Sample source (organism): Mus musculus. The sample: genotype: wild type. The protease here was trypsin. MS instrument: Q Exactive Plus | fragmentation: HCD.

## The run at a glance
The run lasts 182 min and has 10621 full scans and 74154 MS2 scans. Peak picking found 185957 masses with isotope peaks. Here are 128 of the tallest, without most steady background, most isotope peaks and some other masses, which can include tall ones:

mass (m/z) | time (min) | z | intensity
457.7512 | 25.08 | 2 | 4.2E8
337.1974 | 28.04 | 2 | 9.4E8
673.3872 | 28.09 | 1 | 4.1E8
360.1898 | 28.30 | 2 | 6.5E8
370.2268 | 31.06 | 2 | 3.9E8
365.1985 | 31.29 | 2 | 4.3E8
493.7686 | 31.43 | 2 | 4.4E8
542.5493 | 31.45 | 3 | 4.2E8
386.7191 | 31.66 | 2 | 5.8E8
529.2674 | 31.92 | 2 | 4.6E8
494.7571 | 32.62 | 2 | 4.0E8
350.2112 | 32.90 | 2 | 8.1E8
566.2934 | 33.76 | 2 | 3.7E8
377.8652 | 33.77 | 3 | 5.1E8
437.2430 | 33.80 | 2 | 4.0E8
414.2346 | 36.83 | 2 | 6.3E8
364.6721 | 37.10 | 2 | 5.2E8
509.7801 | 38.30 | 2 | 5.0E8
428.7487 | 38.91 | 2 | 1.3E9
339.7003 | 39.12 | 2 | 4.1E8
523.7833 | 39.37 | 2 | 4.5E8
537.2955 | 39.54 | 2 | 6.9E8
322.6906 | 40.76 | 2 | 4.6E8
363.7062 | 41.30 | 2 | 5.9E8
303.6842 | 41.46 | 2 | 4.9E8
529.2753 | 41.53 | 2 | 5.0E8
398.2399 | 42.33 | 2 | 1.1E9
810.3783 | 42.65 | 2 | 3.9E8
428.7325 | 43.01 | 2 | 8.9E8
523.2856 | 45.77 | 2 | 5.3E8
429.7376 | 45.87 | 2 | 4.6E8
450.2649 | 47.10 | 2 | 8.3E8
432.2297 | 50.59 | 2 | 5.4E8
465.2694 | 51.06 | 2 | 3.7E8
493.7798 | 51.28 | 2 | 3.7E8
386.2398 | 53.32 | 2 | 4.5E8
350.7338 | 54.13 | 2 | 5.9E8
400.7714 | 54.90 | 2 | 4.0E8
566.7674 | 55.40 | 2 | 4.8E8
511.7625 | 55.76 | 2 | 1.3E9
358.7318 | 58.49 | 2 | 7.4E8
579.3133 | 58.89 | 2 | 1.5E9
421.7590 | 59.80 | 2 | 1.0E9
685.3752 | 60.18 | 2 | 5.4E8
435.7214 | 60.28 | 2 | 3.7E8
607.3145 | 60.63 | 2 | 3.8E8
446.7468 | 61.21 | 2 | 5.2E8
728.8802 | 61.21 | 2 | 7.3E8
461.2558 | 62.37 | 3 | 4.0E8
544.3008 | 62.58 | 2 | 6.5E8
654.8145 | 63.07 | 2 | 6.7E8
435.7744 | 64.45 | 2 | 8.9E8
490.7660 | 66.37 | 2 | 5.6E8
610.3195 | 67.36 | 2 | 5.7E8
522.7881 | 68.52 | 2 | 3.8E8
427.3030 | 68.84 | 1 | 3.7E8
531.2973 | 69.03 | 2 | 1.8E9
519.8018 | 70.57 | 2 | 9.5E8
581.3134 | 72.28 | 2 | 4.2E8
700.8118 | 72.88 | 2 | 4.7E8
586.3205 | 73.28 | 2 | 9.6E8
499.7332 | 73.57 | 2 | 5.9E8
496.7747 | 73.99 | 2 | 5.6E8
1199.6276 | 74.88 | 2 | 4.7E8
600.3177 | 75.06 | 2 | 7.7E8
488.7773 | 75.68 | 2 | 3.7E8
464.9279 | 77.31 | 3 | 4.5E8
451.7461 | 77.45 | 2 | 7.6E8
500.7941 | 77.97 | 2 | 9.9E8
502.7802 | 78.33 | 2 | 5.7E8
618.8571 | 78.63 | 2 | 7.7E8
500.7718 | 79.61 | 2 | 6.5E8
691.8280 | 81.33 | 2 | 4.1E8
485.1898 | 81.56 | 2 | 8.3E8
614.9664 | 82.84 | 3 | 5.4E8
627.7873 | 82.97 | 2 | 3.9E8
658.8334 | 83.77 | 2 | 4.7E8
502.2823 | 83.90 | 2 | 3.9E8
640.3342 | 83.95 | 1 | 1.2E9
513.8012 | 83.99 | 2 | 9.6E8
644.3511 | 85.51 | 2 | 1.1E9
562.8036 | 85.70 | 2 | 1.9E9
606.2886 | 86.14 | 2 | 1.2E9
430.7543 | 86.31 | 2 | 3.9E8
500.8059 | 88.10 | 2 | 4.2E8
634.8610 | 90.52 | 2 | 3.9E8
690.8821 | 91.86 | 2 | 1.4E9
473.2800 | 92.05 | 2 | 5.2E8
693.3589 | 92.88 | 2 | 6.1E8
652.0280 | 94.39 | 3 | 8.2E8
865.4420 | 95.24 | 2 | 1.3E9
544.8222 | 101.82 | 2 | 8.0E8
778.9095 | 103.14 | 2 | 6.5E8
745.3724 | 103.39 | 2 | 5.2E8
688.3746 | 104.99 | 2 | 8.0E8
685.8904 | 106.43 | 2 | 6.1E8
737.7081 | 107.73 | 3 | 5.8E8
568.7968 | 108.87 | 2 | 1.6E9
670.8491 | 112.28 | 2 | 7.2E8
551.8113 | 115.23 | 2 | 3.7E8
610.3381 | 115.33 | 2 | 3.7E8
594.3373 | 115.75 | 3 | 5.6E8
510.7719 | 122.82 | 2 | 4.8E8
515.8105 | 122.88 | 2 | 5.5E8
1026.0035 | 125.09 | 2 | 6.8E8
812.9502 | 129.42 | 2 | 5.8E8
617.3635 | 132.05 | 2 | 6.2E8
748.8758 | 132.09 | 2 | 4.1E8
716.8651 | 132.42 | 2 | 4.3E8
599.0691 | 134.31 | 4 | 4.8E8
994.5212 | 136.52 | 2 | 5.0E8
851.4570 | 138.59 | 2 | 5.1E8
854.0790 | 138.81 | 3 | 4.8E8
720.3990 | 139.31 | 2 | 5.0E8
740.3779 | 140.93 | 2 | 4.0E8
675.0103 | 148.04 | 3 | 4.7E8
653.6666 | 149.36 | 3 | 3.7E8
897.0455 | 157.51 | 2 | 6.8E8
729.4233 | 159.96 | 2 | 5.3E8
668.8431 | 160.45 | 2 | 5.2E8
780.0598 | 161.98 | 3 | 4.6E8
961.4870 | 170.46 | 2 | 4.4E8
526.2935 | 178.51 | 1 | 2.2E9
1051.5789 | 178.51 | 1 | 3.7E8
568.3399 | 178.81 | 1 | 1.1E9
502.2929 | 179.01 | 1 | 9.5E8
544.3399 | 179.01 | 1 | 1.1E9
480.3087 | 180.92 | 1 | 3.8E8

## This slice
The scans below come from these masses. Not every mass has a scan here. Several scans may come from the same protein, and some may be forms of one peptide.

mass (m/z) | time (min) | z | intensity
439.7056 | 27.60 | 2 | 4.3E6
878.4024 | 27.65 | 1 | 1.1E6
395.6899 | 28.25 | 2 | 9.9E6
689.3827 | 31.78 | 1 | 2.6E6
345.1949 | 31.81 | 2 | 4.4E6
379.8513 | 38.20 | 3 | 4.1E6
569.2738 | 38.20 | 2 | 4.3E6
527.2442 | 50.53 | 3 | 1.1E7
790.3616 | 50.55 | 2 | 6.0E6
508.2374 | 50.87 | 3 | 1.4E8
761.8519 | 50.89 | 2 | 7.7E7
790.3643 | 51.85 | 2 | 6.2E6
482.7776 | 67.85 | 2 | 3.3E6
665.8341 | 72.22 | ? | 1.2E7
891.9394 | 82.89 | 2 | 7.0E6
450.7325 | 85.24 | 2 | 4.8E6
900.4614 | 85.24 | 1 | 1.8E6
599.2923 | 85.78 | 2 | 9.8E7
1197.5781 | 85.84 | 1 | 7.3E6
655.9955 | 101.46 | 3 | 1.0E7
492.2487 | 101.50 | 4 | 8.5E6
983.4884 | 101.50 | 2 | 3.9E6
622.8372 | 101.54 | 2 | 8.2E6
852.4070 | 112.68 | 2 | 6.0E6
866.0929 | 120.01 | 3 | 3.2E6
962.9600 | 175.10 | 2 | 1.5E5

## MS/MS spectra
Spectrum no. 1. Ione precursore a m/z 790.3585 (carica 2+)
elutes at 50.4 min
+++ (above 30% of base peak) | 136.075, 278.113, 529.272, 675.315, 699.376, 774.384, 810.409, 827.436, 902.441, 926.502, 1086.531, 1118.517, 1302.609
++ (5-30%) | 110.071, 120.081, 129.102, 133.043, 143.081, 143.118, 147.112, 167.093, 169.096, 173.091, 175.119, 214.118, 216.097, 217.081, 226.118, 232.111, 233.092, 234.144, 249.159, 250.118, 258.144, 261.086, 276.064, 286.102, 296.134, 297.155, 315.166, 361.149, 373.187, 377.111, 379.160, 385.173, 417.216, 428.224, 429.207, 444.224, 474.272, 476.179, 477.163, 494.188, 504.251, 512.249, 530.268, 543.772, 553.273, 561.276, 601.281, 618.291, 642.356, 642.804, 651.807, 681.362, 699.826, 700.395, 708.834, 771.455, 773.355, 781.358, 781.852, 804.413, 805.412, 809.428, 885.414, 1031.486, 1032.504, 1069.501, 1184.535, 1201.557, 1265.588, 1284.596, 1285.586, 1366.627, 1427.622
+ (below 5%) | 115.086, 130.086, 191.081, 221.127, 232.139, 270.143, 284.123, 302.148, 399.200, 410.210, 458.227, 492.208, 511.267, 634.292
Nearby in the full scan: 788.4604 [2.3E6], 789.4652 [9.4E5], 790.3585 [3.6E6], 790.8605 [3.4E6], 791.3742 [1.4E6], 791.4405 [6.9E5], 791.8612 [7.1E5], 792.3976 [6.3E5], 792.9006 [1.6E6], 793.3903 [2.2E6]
Likeliest peptide: YNTDC[Carbamidomethyl]VQGLTH[Carbamidomethyl]SK
P(correct): 90%
Peak labels: 110.071 is imm(H), 129.102 is y1-H2O, 130.086 is y1-NH3, 133.043 is imm(C(cam)), 136.075 is imm(Y), 147.112 is y1, 216.097 is int(NT), 217.081 is int(TD), 234.144 is y2, 250.118 is a2, 261.086 is b2-NH3, 276.064 is int(DC[Carbamidomethyl]), 278.113 is b2, 296.134 is int(TH[Carbamidomethyl]), 361.149 is b3-H2O, 377.111 is int(TDC[Carbamidomethyl]), 379.160 is b3, 410.210 is y3-H2O, 428.224 is y3, 476.179 is b4-H2O, 477.163 is b4-NH3, 494.188 is b4, 512.249 is y4-NH3, 529.272 is y4, 543.772 is y9^2, 601.281 is y10^2, 642.356 is y5, 642.804 is y11-H2O^2, 651.807 is y11^2, 681.362 is y6-H2O, 699.376 is y6, 699.826 is y12-H2O^2, 708.834 is y12^2, 781.358 is prec-H2O^2, 781.852 is prec-NH3^2, 809.428 is y7-H2O, 810.409 is y7-NH3, 827.436 is y7, 926.502 is y8, 1069.501 is y9-NH3, 1086.531 is y9, 1184.535 is y10-NH3, 1201.557 is y10, 1284.596 is y11-H2O, 1285.586 is y11-NH3, 1302.609 is y11

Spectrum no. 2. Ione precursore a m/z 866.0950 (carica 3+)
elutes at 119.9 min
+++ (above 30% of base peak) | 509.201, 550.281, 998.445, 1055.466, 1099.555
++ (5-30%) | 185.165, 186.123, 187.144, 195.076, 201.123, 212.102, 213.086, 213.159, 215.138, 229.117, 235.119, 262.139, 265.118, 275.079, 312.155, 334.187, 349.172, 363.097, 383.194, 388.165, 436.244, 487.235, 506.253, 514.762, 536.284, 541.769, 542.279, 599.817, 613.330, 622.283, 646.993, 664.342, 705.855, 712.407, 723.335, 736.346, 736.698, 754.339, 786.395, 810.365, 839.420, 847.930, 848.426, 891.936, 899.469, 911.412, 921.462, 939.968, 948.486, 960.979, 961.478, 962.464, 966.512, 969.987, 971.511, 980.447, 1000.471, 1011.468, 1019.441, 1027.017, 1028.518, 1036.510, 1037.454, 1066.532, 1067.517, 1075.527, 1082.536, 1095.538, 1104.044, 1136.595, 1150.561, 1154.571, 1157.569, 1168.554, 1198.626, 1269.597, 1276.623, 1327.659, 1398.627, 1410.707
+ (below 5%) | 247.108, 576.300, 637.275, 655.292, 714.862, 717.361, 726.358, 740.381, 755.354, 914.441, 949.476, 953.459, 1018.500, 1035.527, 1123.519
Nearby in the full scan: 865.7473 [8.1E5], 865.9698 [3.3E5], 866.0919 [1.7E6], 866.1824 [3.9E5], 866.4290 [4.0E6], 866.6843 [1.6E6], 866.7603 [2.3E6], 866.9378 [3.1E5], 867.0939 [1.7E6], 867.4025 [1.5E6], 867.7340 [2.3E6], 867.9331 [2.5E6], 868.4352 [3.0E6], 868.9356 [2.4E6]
Likeliest peptide: NC[Carbamidomethyl]LVK[Carbamidomethyl]NLEAVETLGSTSTIC[Carbamidomethyl]SDK
P(correct): 70%
Peak labels: 185.165 is int(LV-CO), 187.144 is int(TL-CO), 201.123 is int(VE-CO), 213.159 is int(LV), 215.138 is int(TL), 229.117 is int(VE), 262.139 is y2, 275.079 is b2, 349.172 is y3, 363.097 is int(C[Carbamidomethyl]SD), 388.165 is b3, 487.235 is b4, 506.253 is b8-NH3^2, 509.201 is y4, 514.762 is b8^2, 541.769 is b9-NH3^2, 550.281 is b9^2, 599.817 is b10^2, 622.283 is y5, 664.342 is b11^2, 705.855 is b12-H2O^2, 714.862 is b12^2, 723.335 is y6, 786.395 is b6, 810.365 is y7, 899.469 is b7, 911.412 is y8, 998.445 is y9, 1028.518 is b8, 1035.527 is b19-H2O^2, 1037.454 is y10-H2O, 1055.466 is y10, 1082.536 is b9-NH3, 1099.555 is b9, 1168.554 is y11, 1198.626 is b10, 1269.597 is y12, 1327.659 is b11, 1398.627 is y13, 1410.707 is b12-H2O

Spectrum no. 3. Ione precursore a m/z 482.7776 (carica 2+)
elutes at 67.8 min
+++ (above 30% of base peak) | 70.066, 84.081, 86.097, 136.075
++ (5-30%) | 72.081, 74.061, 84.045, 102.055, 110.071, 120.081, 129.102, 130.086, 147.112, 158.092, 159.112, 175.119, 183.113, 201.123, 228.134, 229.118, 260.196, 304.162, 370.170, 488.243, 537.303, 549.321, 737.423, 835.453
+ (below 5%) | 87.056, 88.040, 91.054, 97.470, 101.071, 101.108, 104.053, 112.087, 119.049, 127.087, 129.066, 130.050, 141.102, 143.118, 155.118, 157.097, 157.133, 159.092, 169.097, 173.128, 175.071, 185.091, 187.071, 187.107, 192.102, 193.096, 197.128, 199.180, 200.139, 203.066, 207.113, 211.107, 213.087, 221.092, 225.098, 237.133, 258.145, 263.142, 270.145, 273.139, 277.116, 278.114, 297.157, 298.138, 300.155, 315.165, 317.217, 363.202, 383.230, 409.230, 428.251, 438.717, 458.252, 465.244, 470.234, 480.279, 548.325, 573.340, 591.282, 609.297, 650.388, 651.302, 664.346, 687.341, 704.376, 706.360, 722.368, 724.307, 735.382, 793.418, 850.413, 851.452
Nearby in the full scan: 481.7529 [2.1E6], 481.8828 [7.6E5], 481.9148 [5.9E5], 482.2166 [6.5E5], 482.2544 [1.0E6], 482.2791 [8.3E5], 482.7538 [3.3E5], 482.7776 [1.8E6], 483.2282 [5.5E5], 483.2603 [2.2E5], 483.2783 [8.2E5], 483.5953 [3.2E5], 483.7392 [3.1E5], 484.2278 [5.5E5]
Likeliest peptide: LNSLGYGIK
P(correct): 99%
Peak labels: 84.081 is imm(K-NH3), 86.097 is imm(L/I), 87.056 is imm(N), 101.108 is imm(K), 129.102 is y1-H2O, 130.086 is y1-NH3, 136.075 is imm(Y), 147.112 is y1, 200.139 is a2, 211.107 is b2-NH3, 228.134 is b2, 258.145 is int(SLG), 260.196 is y2, 278.114 is int(GYG), 297.157 is b3-H2O, 298.138 is b3-NH3, 315.165 is b3, 317.217 is y3, 428.251 is b4, 480.279 is y4, 537.303 is y5, 650.388 is y6, 687.341 is b7-H2O, 737.423 is y7, 851.452 is y8

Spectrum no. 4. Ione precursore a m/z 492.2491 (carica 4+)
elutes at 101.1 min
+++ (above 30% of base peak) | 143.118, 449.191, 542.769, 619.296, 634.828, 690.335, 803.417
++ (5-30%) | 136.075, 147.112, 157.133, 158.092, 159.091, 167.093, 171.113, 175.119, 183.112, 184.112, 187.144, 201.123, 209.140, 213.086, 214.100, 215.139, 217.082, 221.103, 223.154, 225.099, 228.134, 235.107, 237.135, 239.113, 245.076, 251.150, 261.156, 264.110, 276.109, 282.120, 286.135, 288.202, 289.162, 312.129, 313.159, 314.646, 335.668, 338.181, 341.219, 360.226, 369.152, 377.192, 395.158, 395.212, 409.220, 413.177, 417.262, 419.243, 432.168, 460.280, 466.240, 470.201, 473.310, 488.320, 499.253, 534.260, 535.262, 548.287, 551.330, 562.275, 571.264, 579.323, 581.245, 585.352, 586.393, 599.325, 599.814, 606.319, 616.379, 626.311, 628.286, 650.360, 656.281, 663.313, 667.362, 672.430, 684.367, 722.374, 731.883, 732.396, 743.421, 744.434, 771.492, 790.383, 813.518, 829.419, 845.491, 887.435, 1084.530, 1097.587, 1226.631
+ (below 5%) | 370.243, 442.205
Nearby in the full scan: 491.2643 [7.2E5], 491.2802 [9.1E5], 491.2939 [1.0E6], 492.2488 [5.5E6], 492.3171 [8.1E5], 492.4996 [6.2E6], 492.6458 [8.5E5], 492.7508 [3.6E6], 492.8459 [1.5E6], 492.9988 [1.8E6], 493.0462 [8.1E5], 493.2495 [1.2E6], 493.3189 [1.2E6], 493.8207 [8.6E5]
Likeliest peptide: SSHTWVALSH[Carbamidomethyl]IAGLC[Carbamidomethyl]NR
P(correct): 90%
Peak labels: 158.092 is y1-NH3, 159.091 is imm(W), 175.119 is y1, 225.099 is y3^2, 289.162 is y2, 312.129 is b3, 413.177 is b4, 432.168 is y3-NH3, 449.191 is y3, 466.240 is int(ALSH[Carbamidomethyl]), 499.253 is y8^2, 534.260 is y9-NH3^2, 542.769 is y9^2, 562.275 is y4, 581.245 is b5-H2O, 619.296 is y5, 626.311 is y11-NH3^2, 634.828 is y11^2, 684.367 is y12^2, 690.335 is y6, 803.417 is y7, 887.435 is b16-H2O^2, 1084.530 is y9

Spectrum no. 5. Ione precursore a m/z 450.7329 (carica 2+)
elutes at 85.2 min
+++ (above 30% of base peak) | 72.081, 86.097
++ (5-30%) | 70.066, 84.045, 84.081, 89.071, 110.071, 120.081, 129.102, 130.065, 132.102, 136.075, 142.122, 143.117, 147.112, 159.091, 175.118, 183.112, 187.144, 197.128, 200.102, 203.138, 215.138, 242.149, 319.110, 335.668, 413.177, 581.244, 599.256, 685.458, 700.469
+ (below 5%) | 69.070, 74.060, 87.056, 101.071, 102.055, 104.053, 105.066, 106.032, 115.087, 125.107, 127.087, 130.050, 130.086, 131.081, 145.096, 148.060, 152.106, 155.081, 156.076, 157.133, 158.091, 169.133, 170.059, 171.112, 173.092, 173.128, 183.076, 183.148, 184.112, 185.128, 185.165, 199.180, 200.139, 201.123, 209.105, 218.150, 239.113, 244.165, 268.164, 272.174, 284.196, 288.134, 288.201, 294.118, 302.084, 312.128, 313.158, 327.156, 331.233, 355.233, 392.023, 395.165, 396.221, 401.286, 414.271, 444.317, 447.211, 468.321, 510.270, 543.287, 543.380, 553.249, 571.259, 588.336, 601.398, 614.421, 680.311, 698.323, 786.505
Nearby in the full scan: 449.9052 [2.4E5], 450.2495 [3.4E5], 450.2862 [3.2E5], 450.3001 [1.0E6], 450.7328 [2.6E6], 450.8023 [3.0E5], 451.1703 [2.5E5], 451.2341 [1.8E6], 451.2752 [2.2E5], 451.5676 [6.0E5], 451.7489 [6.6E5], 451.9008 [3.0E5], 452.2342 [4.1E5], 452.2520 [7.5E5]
Likeliest peptide: SSHTWVAL
P(correct): 98%
Peak labels: 72.081 is imm(V), 74.060 is imm(T), 86.097 is imm(L/I), 110.071 is imm(H), 132.102 is y1, 143.117 is int(VA-CO), 159.091 is imm(W), 171.112 is int(VA), 185.128 is y2-H2O, 203.138 is y2, 239.113 is int(HT), 284.196 is y3-H2O, 288.134 is int(TW), 294.118 is b3-H2O, 312.128 is b3, 395.165 is b4-H2O, 413.177 is b4, 571.259 is a5, 581.244 is b5-H2O, 599.256 is b5, 680.311 is b6-H2O, 698.323 is b6

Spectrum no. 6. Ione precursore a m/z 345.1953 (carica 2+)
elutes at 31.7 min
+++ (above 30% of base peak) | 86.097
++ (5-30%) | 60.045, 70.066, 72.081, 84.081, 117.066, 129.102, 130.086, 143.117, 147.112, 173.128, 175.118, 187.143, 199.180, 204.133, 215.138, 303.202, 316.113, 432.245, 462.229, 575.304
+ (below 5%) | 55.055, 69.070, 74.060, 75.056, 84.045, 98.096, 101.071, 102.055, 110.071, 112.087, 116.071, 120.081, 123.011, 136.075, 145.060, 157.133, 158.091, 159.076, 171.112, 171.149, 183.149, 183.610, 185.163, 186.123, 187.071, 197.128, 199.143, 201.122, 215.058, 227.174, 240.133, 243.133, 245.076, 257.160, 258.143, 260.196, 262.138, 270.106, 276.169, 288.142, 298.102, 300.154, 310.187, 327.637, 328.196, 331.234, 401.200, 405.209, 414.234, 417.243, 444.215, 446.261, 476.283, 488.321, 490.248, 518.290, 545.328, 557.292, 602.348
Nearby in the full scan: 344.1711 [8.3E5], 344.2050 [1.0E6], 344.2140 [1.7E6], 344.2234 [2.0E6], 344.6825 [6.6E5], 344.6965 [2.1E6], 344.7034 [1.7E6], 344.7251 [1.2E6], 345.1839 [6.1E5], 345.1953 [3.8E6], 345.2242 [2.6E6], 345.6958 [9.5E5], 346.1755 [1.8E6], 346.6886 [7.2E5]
Likeliest peptide: SGLEVGK
P(correct): 98%
Peak labels: 60.045 is a1, 72.081 is imm(V), 84.045 is imm(E-H2O), 84.081 is imm(K-NH3), 86.097 is imm(L/I), 102.055 is imm(E), 117.066 is a2, 129.102 is y1-H2O, 130.086 is y1-NH3, 143.117 is int(GL-CO), 145.060 is b2, 147.112 is y1, 171.112 is int(GL), 186.123 is y2-H2O, 204.133 is y2, 215.138 is int(LE-CO), 240.133 is b3-H2O, 243.133 is int(LE), 258.143 is b3, 300.154 is int(GLE), 303.202 is y3, 414.234 is y4-H2O, 432.245 is y4, 545.328 is y5, 602.348 is y6

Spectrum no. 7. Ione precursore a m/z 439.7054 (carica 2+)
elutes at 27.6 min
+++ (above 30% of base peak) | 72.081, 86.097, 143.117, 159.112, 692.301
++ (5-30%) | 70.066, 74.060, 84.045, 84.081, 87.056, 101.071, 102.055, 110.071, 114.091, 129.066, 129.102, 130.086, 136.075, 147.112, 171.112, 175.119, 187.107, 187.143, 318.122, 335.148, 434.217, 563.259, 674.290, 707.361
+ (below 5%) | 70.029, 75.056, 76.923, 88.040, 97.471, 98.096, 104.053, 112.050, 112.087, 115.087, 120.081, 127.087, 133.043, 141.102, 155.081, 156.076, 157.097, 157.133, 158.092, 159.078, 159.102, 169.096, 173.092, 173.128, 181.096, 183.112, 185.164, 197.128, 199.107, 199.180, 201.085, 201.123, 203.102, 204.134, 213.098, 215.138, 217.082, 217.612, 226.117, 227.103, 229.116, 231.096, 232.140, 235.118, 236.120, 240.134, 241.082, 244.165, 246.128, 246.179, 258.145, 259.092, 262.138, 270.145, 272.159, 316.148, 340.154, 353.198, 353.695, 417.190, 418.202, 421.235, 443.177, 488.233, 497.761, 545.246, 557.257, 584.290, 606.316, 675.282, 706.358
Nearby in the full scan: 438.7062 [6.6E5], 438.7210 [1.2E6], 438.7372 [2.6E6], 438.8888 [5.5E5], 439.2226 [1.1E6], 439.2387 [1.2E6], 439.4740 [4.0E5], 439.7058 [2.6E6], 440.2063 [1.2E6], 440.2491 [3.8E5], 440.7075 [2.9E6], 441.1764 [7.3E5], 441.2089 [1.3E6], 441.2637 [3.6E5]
Likeliest peptide: SVEEVC[Carbamidomethyl]R
P(correct): 98%
Peak labels: 72.081 is imm(V), 84.045 is imm(E-H2O), 102.055 is imm(E), 112.087 is imm(R-NH3), 133.043 is imm(C(cam)), 158.092 is y1-NH3, 159.112 is a2, 169.096 is b2-H2O, 175.119 is y1, 187.107 is b2, 201.123 is int(VE-CO), 229.116 is int(VE), 231.096 is int(EE-CO), 241.082 is int(EE-H2O), 259.092 is int(EE), 316.148 is b3, 318.122 is y2-NH3, 335.148 is y2, 417.190 is y3-NH3, 434.217 is y3, 545.246 is y4-H2O, 563.259 is y4, 674.290 is y5-H2O, 692.301 is y5

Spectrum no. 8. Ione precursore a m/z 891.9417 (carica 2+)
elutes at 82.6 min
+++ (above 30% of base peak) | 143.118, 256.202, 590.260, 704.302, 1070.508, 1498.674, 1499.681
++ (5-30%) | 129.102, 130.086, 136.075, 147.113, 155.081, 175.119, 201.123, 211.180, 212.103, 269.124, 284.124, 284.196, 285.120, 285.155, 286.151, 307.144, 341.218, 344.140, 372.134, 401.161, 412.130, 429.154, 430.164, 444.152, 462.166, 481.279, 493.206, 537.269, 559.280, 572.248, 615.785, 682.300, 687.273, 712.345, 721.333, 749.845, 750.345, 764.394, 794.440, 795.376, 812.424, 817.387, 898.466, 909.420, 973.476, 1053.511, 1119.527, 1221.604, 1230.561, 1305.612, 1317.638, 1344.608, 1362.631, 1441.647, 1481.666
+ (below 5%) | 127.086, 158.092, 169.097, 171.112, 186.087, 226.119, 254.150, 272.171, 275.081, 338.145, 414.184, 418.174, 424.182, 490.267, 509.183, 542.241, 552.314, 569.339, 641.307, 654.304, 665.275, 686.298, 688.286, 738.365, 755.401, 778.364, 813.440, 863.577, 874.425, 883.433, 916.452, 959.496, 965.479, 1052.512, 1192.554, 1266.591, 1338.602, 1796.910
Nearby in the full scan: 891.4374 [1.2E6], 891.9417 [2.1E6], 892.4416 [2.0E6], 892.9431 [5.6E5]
Likeliest peptide: GLLHGWSQSSTEEVPR
P(correct): 99%
Peak labels: 143.118 is a2, 158.092 is y1-NH3, 171.112 is b2, 175.119 is y1, 256.202 is a3, 272.171 is y2, 284.196 is b3, 750.345 is y13^2, 883.433 is prec-NH3^2, 1053.511 is b10, 1119.527 is y10, 1305.612 is y11, 1344.608 is y12-H2O, 1362.631 is y12, 1481.666 is y13-H2O, 1499.681 is y13

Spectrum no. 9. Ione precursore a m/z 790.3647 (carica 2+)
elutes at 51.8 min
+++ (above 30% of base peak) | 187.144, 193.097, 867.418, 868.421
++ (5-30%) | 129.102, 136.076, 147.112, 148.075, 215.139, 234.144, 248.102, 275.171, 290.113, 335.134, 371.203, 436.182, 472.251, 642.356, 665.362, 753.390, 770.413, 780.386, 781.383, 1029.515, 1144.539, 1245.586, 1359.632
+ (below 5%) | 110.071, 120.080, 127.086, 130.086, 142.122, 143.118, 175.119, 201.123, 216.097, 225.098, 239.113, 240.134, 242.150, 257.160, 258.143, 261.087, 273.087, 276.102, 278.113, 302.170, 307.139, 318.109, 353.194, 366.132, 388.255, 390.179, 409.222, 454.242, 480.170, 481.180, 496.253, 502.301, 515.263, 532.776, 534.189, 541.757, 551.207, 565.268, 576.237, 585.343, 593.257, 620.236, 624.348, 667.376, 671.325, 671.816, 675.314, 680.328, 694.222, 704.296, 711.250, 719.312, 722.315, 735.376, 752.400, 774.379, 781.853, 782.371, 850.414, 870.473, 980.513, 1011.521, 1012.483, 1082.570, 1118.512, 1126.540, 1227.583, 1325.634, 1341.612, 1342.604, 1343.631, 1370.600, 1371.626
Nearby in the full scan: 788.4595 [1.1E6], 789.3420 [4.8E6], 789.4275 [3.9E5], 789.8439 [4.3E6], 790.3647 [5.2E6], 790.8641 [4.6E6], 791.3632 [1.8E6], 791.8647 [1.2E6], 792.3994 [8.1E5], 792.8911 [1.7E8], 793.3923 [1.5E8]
Likeliest peptide: [Carbamidomethyl]-YNTDC[Carbamidomethyl]VQGLTHSK
P(correct): 75%
Peak labels: 110.071 is imm(H), 129.102 is y1-H2O, 130.086 is y1-NH3, 136.076 is imm(Y), 147.112 is y1, 193.097 is a1, 234.144 is y2, 307.139 is a2, 318.109 is b2-NH3, 335.134 is b2, 353.194 is y3-H2O, 371.203 is y3, 436.182 is b3, 454.242 is y4-H2O, 472.251 is y4, 515.263 is y9^2, 551.207 is b4, 624.348 is y6-H2O, 642.356 is y6, 752.400 is y7-H2O, 753.390 is y7-NH3, 770.413 is y7, 781.853 is prec-NH3^2, 1012.483 is y9-NH3, 1029.515 is y9, 1144.539 is y10, 1227.583 is y11-H2O, 1245.586 is y11, 1341.612 is y12-H2O, 1342.604 is y12-NH3, 1359.632 is y12

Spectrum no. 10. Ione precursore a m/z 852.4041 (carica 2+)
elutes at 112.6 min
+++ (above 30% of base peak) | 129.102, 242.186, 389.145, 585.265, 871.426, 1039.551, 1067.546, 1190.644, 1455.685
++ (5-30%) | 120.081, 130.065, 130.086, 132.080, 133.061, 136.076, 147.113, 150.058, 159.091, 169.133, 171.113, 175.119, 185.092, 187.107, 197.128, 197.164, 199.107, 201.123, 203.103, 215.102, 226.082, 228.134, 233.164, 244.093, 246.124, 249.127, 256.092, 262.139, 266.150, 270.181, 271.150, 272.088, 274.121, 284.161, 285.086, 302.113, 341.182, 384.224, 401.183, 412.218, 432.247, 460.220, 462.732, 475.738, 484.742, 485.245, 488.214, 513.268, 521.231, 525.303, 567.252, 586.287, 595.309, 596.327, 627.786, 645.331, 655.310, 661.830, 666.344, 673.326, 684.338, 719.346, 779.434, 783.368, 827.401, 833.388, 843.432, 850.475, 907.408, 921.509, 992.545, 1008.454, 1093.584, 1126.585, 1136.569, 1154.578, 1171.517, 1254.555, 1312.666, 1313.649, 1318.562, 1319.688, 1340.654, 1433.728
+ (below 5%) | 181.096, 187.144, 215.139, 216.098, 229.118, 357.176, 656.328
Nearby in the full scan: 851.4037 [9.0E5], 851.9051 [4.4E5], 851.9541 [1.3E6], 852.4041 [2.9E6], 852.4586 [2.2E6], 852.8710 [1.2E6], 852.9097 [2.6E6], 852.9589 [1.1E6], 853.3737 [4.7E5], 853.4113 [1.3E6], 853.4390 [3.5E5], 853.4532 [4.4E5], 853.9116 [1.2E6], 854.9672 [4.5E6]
Likeliest peptide: NRVDTSPTPVSWDVM
P(correct): 99%
Peak labels: 150.058 is y1, 159.091 is imm(W), 249.127 is y2, 266.150 is int(PVS-H2O), 271.150 is b2, 284.161 is int(PVS), 389.145 is int(SWD), 401.183 is int(WDV), 475.738 is b9-H2O^2, 484.742 is b9^2, 485.245 is b4, 488.214 is int(VSWD), 585.265 is int(PVSWD), 586.287 is b5, 645.331 is a6, 655.310 is b6-H2O, 661.830 is b12-H2O^2, 673.326 is b6, 684.338 is int(PVSWDV), 719.346 is b13-H2O^2, 833.388 is y7, 843.432 is a8, 871.426 is b8, 1039.551 is a10, 1067.546 is b10, 1126.585 is a11, 1136.569 is b11-H2O, 1154.578 is b11, 1312.666 is a12, 1340.654 is b12, 1455.685 is b13

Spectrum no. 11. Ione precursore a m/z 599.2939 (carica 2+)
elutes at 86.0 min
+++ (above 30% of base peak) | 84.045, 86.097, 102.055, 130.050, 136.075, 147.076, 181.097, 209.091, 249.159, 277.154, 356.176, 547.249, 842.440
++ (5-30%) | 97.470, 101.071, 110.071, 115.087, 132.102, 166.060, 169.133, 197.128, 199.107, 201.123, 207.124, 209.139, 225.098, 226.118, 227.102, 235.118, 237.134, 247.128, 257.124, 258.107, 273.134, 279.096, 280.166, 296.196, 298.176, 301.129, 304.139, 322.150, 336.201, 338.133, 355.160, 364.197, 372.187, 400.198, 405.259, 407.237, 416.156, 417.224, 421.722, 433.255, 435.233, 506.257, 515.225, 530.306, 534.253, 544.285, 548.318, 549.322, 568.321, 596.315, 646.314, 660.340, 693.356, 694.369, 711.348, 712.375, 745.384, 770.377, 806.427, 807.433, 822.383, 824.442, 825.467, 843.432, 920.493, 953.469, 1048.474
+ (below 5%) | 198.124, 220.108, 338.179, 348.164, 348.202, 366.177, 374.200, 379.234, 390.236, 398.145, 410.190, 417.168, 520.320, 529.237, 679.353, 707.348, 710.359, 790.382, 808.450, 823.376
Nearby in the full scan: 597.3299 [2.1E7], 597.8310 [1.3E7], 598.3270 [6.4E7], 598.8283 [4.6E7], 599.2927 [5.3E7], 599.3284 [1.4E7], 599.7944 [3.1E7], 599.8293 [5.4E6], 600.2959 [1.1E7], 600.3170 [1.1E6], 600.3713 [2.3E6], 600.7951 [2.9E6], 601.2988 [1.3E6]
Likeliest peptide: EPEPVVHYDI
P(correct): 99%
Peak labels: 84.045 is imm(E-H2O), 86.097 is imm(L/I), 102.055 is a1, 110.071 is imm(H), 132.102 is y1, 136.075 is imm(Y), 199.107 is a2, 209.091 is b2-H2O, 227.102 is b2, 247.128 is y2, 296.196 is int(PVV), 336.201 is int(VVH), 338.133 is b3-H2O, 364.197 is y6-H2O^2, 400.198 is int(VHY), 410.190 is y3, 416.156 is int(HYD), 421.722 is y7^2, 433.255 is int(PVVH), 515.225 is int(VHYD), 529.237 is y4-H2O, 534.253 is b5-H2O, 547.249 is y4, 596.315 is int(PVVHY), 646.314 is y5, 711.348 is int(PVVHYD), 745.384 is y6, 770.377 is b7-H2O, 842.440 is y7, 953.469 is y8-H2O, 1048.474 is b9-H2O

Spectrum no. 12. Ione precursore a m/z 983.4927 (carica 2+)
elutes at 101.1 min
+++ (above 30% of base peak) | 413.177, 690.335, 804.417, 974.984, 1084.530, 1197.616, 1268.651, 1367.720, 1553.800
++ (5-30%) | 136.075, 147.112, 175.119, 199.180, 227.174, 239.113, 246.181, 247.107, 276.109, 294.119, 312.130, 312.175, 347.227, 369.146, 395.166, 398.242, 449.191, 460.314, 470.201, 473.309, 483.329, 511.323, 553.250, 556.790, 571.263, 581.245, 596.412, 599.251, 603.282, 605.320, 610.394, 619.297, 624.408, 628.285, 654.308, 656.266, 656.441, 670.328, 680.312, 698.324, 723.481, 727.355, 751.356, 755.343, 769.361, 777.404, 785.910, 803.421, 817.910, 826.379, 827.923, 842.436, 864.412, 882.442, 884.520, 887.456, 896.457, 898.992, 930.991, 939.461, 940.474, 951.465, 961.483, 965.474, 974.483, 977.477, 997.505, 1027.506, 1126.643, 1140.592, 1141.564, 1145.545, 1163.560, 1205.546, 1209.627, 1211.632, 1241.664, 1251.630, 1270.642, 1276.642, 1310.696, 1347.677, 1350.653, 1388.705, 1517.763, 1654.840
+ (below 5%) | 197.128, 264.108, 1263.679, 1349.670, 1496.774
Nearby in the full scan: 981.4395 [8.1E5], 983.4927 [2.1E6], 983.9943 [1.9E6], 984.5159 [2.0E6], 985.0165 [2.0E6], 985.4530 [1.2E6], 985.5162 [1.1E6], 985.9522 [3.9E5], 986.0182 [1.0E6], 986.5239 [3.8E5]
Same neutral mass as scan 4, at another charge and at about the same time. Shared peaks include scan 4's b3, b4, y1, y3, y5, y6, y7 and y9.
Likeliest peptide: SSHTWVALSH[Carbamidomethyl]IAGLC[Carbamidomethyl]NR
P(correct): 75%
Peak labels: 175.119 is y1, 239.113 is int(HT), 294.119 is b3-H2O, 312.130 is b3, 395.166 is b4-H2O, 413.177 is b4, 449.191 is y3, 571.263 is a5, 581.245 is b5-H2O, 599.251 is b5, 619.297 is y5, 670.328 is a6, 680.312 is b6-H2O, 690.335 is y6, 698.324 is b6, 751.356 is b7-H2O, 769.361 is b7, 777.404 is y13^2, 803.421 is y7, 827.923 is y14^2, 882.442 is b8, 887.456 is y15-H2O^2, 896.457 is y15^2, 951.465 is b9-H2O, 974.483 is prec-H2O^2, 974.984 is prec-NH3^2, 997.505 is y8, 1084.530 is y9, 1145.545 is b10-H2O, 1163.560 is b10, 1197.616 is y10, 1251.630 is y11-NH3, 1268.651 is y11, 1276.642 is b11, 1347.677 is b12, 1367.720 is y12, 1553.800 is y13, 1654.840 is y14

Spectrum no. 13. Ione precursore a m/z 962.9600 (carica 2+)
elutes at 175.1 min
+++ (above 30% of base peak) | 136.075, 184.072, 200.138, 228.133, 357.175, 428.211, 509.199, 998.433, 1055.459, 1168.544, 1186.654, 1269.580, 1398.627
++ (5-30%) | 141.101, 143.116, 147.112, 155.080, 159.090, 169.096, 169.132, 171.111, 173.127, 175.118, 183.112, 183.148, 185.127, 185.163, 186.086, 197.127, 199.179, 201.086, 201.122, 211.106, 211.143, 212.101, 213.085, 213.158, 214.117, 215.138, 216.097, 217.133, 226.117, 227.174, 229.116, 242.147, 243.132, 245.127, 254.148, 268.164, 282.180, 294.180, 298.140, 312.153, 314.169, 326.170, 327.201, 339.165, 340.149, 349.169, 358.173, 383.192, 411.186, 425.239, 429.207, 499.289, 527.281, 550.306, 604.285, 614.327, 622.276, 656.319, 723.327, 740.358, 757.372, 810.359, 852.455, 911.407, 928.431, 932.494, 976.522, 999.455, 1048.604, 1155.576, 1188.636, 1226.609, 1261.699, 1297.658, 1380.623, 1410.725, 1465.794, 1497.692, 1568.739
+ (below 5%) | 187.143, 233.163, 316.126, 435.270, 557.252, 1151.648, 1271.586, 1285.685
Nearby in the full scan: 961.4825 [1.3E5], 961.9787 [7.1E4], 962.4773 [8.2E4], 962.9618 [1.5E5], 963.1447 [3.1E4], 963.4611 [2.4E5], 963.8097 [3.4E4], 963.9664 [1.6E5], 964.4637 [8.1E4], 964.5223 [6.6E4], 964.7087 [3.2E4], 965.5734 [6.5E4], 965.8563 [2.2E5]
Likeliest peptide: NLEAVETLGSTSTIC[Carbamidomethyl]SDK
P(correct): 99%
Peak labels: 143.116 is int(AV-CO), 147.112 is y1, 171.111 is int(AV), 187.143 is int(TL-CO), 197.127 is int(TL-H2O), 200.138 is a2, 201.086 is int(EA), 201.122 is int(VE-CO), 211.106 is b2-NH3, 215.138 is int(TL), 228.133 is b2, 229.116 is int(VE), 243.132 is int(LE), 314.169 is int(LEA), 339.165 is b3-H2O, 340.149 is b3-NH3, 349.169 is y3, 357.175 is b3, 411.186 is b4-NH3, 428.211 is b4, 509.199 is y4, 527.281 is b5, 622.276 is y5, 656.319 is b6, 723.327 is y6, 757.372 is b7, 810.359 is y7, 911.407 is y8, 998.433 is y9, 1055.459 is y10, 1168.544 is y11, 1269.580 is y12, 1380.623 is y13-H2O, 1398.627 is y13, 1497.692 is y14, 1568.739 is y15

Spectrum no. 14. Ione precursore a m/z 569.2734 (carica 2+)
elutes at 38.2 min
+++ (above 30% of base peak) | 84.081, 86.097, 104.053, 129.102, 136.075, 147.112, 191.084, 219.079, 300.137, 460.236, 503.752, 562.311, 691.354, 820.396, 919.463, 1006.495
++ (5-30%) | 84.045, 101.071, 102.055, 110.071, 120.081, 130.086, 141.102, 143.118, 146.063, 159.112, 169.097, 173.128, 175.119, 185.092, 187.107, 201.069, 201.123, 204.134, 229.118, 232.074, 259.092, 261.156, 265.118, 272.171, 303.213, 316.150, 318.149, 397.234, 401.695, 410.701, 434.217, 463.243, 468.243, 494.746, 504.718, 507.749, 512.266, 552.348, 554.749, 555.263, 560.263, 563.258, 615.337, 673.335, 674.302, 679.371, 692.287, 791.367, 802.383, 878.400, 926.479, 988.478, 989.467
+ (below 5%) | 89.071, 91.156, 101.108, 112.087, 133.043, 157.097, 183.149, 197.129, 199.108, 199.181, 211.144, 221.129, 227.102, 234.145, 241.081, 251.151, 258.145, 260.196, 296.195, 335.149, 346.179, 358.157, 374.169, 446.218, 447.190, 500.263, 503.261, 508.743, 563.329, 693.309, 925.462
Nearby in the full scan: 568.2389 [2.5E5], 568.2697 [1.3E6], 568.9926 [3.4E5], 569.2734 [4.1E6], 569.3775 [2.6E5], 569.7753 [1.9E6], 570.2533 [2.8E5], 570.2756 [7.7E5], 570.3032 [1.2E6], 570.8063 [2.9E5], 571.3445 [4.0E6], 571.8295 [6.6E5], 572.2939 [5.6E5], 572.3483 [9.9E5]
Likeliest peptide: MSVEEVC[Carbamidomethyl]RK
P(correct): 99%
Peak labels: 84.045 is imm(E-H2O), 84.081 is imm(K-NH3), 101.108 is imm(K), 102.055 is imm(E), 104.053 is imm(M), 112.087 is imm(R-NH3), 129.102 is y1-H2O, 130.086 is y1-NH3, 133.043 is imm(C(cam)), 147.112 is y1, 159.112 is int(SV-CO), 169.097 is int(SV-H2O), 187.107 is int(SV), 191.084 is a2, 201.069 is b2-H2O, 201.123 is int(VE-CO), 219.079 is b2, 229.118 is int(VE), 241.081 is int(EE-H2O), 259.092 is int(EE), 300.137 is b3-H2O, 303.213 is y2, 316.150 is int(SVE), 318.149 is b3, 346.179 is y5^2, 358.157 is int(VEE), 401.695 is y6-H2O^2, 410.701 is y6^2, 446.218 is y3-NH3, 447.190 is b4, 460.236 is y7^2, 463.243 is y3, 494.746 is y8-H2O^2, 503.752 is y8^2, 560.263 is prec-H2O^2, 562.311 is y4, 691.354 is y5, 802.383 is y6-H2O, 820.396 is y6, 919.463 is y7, 988.478 is y8-H2O, 989.467 is y8-NH3, 1006.495 is y8

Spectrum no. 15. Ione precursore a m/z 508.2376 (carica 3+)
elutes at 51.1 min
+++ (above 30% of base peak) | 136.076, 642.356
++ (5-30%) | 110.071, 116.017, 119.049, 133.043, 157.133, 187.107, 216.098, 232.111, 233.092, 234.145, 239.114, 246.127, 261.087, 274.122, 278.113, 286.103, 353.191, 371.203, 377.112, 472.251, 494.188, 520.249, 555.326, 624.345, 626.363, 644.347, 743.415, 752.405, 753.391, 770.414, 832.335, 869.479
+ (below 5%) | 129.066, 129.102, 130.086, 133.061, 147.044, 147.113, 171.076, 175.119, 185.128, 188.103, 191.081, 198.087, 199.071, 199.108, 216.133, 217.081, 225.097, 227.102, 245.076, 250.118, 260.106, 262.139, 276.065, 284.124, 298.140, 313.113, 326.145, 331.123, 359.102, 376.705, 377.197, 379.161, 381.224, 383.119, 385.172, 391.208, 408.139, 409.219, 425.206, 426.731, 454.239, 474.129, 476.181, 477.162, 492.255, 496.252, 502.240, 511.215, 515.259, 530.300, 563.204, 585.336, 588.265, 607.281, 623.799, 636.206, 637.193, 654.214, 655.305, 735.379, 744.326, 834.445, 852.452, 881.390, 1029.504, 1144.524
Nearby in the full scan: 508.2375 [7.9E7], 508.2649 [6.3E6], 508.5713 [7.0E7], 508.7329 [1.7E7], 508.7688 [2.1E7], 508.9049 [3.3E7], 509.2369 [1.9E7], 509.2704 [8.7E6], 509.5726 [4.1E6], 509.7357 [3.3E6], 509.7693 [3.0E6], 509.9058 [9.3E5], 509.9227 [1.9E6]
Relative to scan 1, the neutral mass is about 57.01 Da lighter. Recurring here: that scan's b2, b3, b4, y1 and y2. Moved by the same mass: that scan's y3 to 371.203, y4 to 472.251, y5 to 585.336, y6 to 642.356, y7 to 770.414.
Likeliest peptide: YNTDC[Carbamidomethyl]VQGLTHSK
P(correct): 99%
Peak labels: 110.071 is imm(H), 129.102 is y1-H2O, 130.086 is y1-NH3, 133.043 is imm(C(cam)), 136.076 is imm(Y), 147.113 is y1, 188.103 is int(NT-CO), 198.087 is int(NT-H2O), 199.071 is int(TD-H2O), 216.098 is int(NT), 216.133 is y2-H2O, 217.081 is int(TD), 225.097 is int(HS), 234.145 is y2, 239.114 is int(TH), 250.118 is a2, 260.106 is b2-H2O, 261.087 is b2-NH3, 276.065 is int(DC[Carbamidomethyl]), 278.113 is b2, 313.113 is int(NTD-H2O), 326.145 is int(THS), 331.123 is int(NTD), 353.191 is y3-H2O, 359.102 is int(TDC[Carbamidomethyl]-H2O), 371.203 is y3, 376.705 is y7-H2O^2, 377.112 is int(TDC[Carbamidomethyl]), 377.197 is y7-NH3^2, 379.161 is b3, 409.219 is int(GLTH), 426.731 is y8-NH3^2, 454.239 is y4-H2O, 472.251 is y4, 476.181 is b4-H2O, 477.162 is b4-NH3, 494.188 is b4, 515.259 is y9^2, 585.336 is y5, 624.345 is y6-H2O, 636.206 is b5-H2O, 637.193 is b5-NH3, 642.356 is y6, 654.214 is b5, 752.405 is y7-H2O, 753.391 is y7-NH3, 770.414 is y7, 852.452 is y8-NH3, 869.479 is y8, 1029.504 is y9

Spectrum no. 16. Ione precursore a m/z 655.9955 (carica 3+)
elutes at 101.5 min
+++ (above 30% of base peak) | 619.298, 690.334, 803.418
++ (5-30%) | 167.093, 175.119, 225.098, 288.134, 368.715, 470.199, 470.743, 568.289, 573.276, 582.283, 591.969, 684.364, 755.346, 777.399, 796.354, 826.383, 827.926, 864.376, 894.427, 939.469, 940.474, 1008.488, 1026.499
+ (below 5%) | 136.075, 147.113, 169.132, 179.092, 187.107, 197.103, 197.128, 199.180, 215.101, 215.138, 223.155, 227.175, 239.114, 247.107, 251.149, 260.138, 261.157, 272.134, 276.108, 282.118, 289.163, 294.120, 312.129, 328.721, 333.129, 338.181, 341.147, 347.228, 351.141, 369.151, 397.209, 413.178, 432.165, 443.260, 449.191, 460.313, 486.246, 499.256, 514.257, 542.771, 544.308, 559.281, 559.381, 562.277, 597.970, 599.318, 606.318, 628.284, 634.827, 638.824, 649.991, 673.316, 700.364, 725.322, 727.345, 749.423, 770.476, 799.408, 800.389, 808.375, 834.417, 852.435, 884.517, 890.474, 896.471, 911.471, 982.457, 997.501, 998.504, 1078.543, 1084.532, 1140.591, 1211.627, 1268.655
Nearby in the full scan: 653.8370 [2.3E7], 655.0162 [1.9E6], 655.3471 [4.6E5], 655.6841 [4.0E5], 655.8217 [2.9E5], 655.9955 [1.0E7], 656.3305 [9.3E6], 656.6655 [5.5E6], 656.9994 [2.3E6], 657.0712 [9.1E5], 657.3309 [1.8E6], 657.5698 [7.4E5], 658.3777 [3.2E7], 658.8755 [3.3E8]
Likeliest peptide: not identified

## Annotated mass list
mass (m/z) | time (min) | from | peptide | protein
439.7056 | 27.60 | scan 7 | SVEEVC[Carbamidomethyl]R | Atp1a3
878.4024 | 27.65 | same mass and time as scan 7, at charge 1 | SVEEVC[Carbamidomethyl]R | Atp1a3
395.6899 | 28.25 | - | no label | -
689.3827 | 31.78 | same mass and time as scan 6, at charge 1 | SGLEVGK | Atp1a3
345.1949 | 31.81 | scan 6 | SGLEVGK | Atp1a3
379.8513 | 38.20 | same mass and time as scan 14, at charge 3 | MSVEEVC[Carbamidomethyl]RK | Atp1a3
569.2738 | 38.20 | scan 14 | MSVEEVC[Carbamidomethyl]RK | Atp1a3
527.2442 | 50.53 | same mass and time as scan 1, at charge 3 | YNTDC[Carbamidomethyl]VQGLTH[Carbamidomethyl]SK | Atp1a3
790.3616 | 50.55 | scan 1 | YNTDC[Carbamidomethyl]VQGLTH[Carbamidomethyl]SK | Atp1a3
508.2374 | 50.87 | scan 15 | YNTDC[Carbamidomethyl]VQGLTHSK | Atp1a3
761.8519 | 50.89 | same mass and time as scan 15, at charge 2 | YNTDC[Carbamidomethyl]VQGLTHSK | Atp1a3
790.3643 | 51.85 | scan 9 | [Carbamidomethyl]-YNTDC[Carbamidomethyl]VQGLTHSK (uncertain) | Atp1a3, if the peptide is right
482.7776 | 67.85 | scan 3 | LNSLGYGIK | Mterf2
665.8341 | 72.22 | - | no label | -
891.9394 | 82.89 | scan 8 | GLLHGWSQSSTEEVPR | Sorbs2
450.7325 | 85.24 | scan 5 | SSHTWVAL | Atp1a3
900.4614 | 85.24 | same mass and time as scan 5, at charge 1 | SSHTWVAL | Atp1a3
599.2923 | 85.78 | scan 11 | EPEPVVHYDI | Ndufb8
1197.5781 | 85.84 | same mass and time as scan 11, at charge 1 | EPEPVVHYDI | Ndufb8
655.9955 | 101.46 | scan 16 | no label | -
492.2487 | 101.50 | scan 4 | SSHTWVALSH[Carbamidomethyl]IAGLC[Carbamidomethyl]NR | Atp1a3
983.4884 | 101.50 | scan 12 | SSHTWVALSH[Carbamidomethyl]IAGLC[Carbamidomethyl]NR (uncertain) | Atp1a3, if the peptide is right
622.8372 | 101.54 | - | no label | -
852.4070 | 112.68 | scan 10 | NRVDTSPTPVSWDVM | Ndufb8
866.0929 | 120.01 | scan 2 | NC[Carbamidomethyl]LVK[Carbamidomethyl]NLEAVETLGSTSTIC[Carbamidomethyl]SDK (uncertain) | Atp1a3 (or a close relative), if the peptide is right
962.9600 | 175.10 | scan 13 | NLEAVETLGSTSTIC[Carbamidomethyl]SDK | Atp1a3 (or a close relative)

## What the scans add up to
- Scans 1, 4, 5, 6, 7, 13, 14 and 15: 7 peptides of Sodium/potassium-transporting ATPase subunit alpha-3 (Atp1a3, Q6PIC6). These scans cover residues 36-57, 265-271, 350-367 and 404-420 of its 1013 residues. 1 of the peptides could also come from a close relative. Scans 2, 9 and 12 may belong here too.
- Scans 10 and 11: 2 peptides of NADH dehydrogenase [ubiquinone] 1 beta subcomplex subunit 8, mitochondrial (Ndufb8, Q9D6J5). These scans cover residues 115-129 and 177-186 of its 186 residues.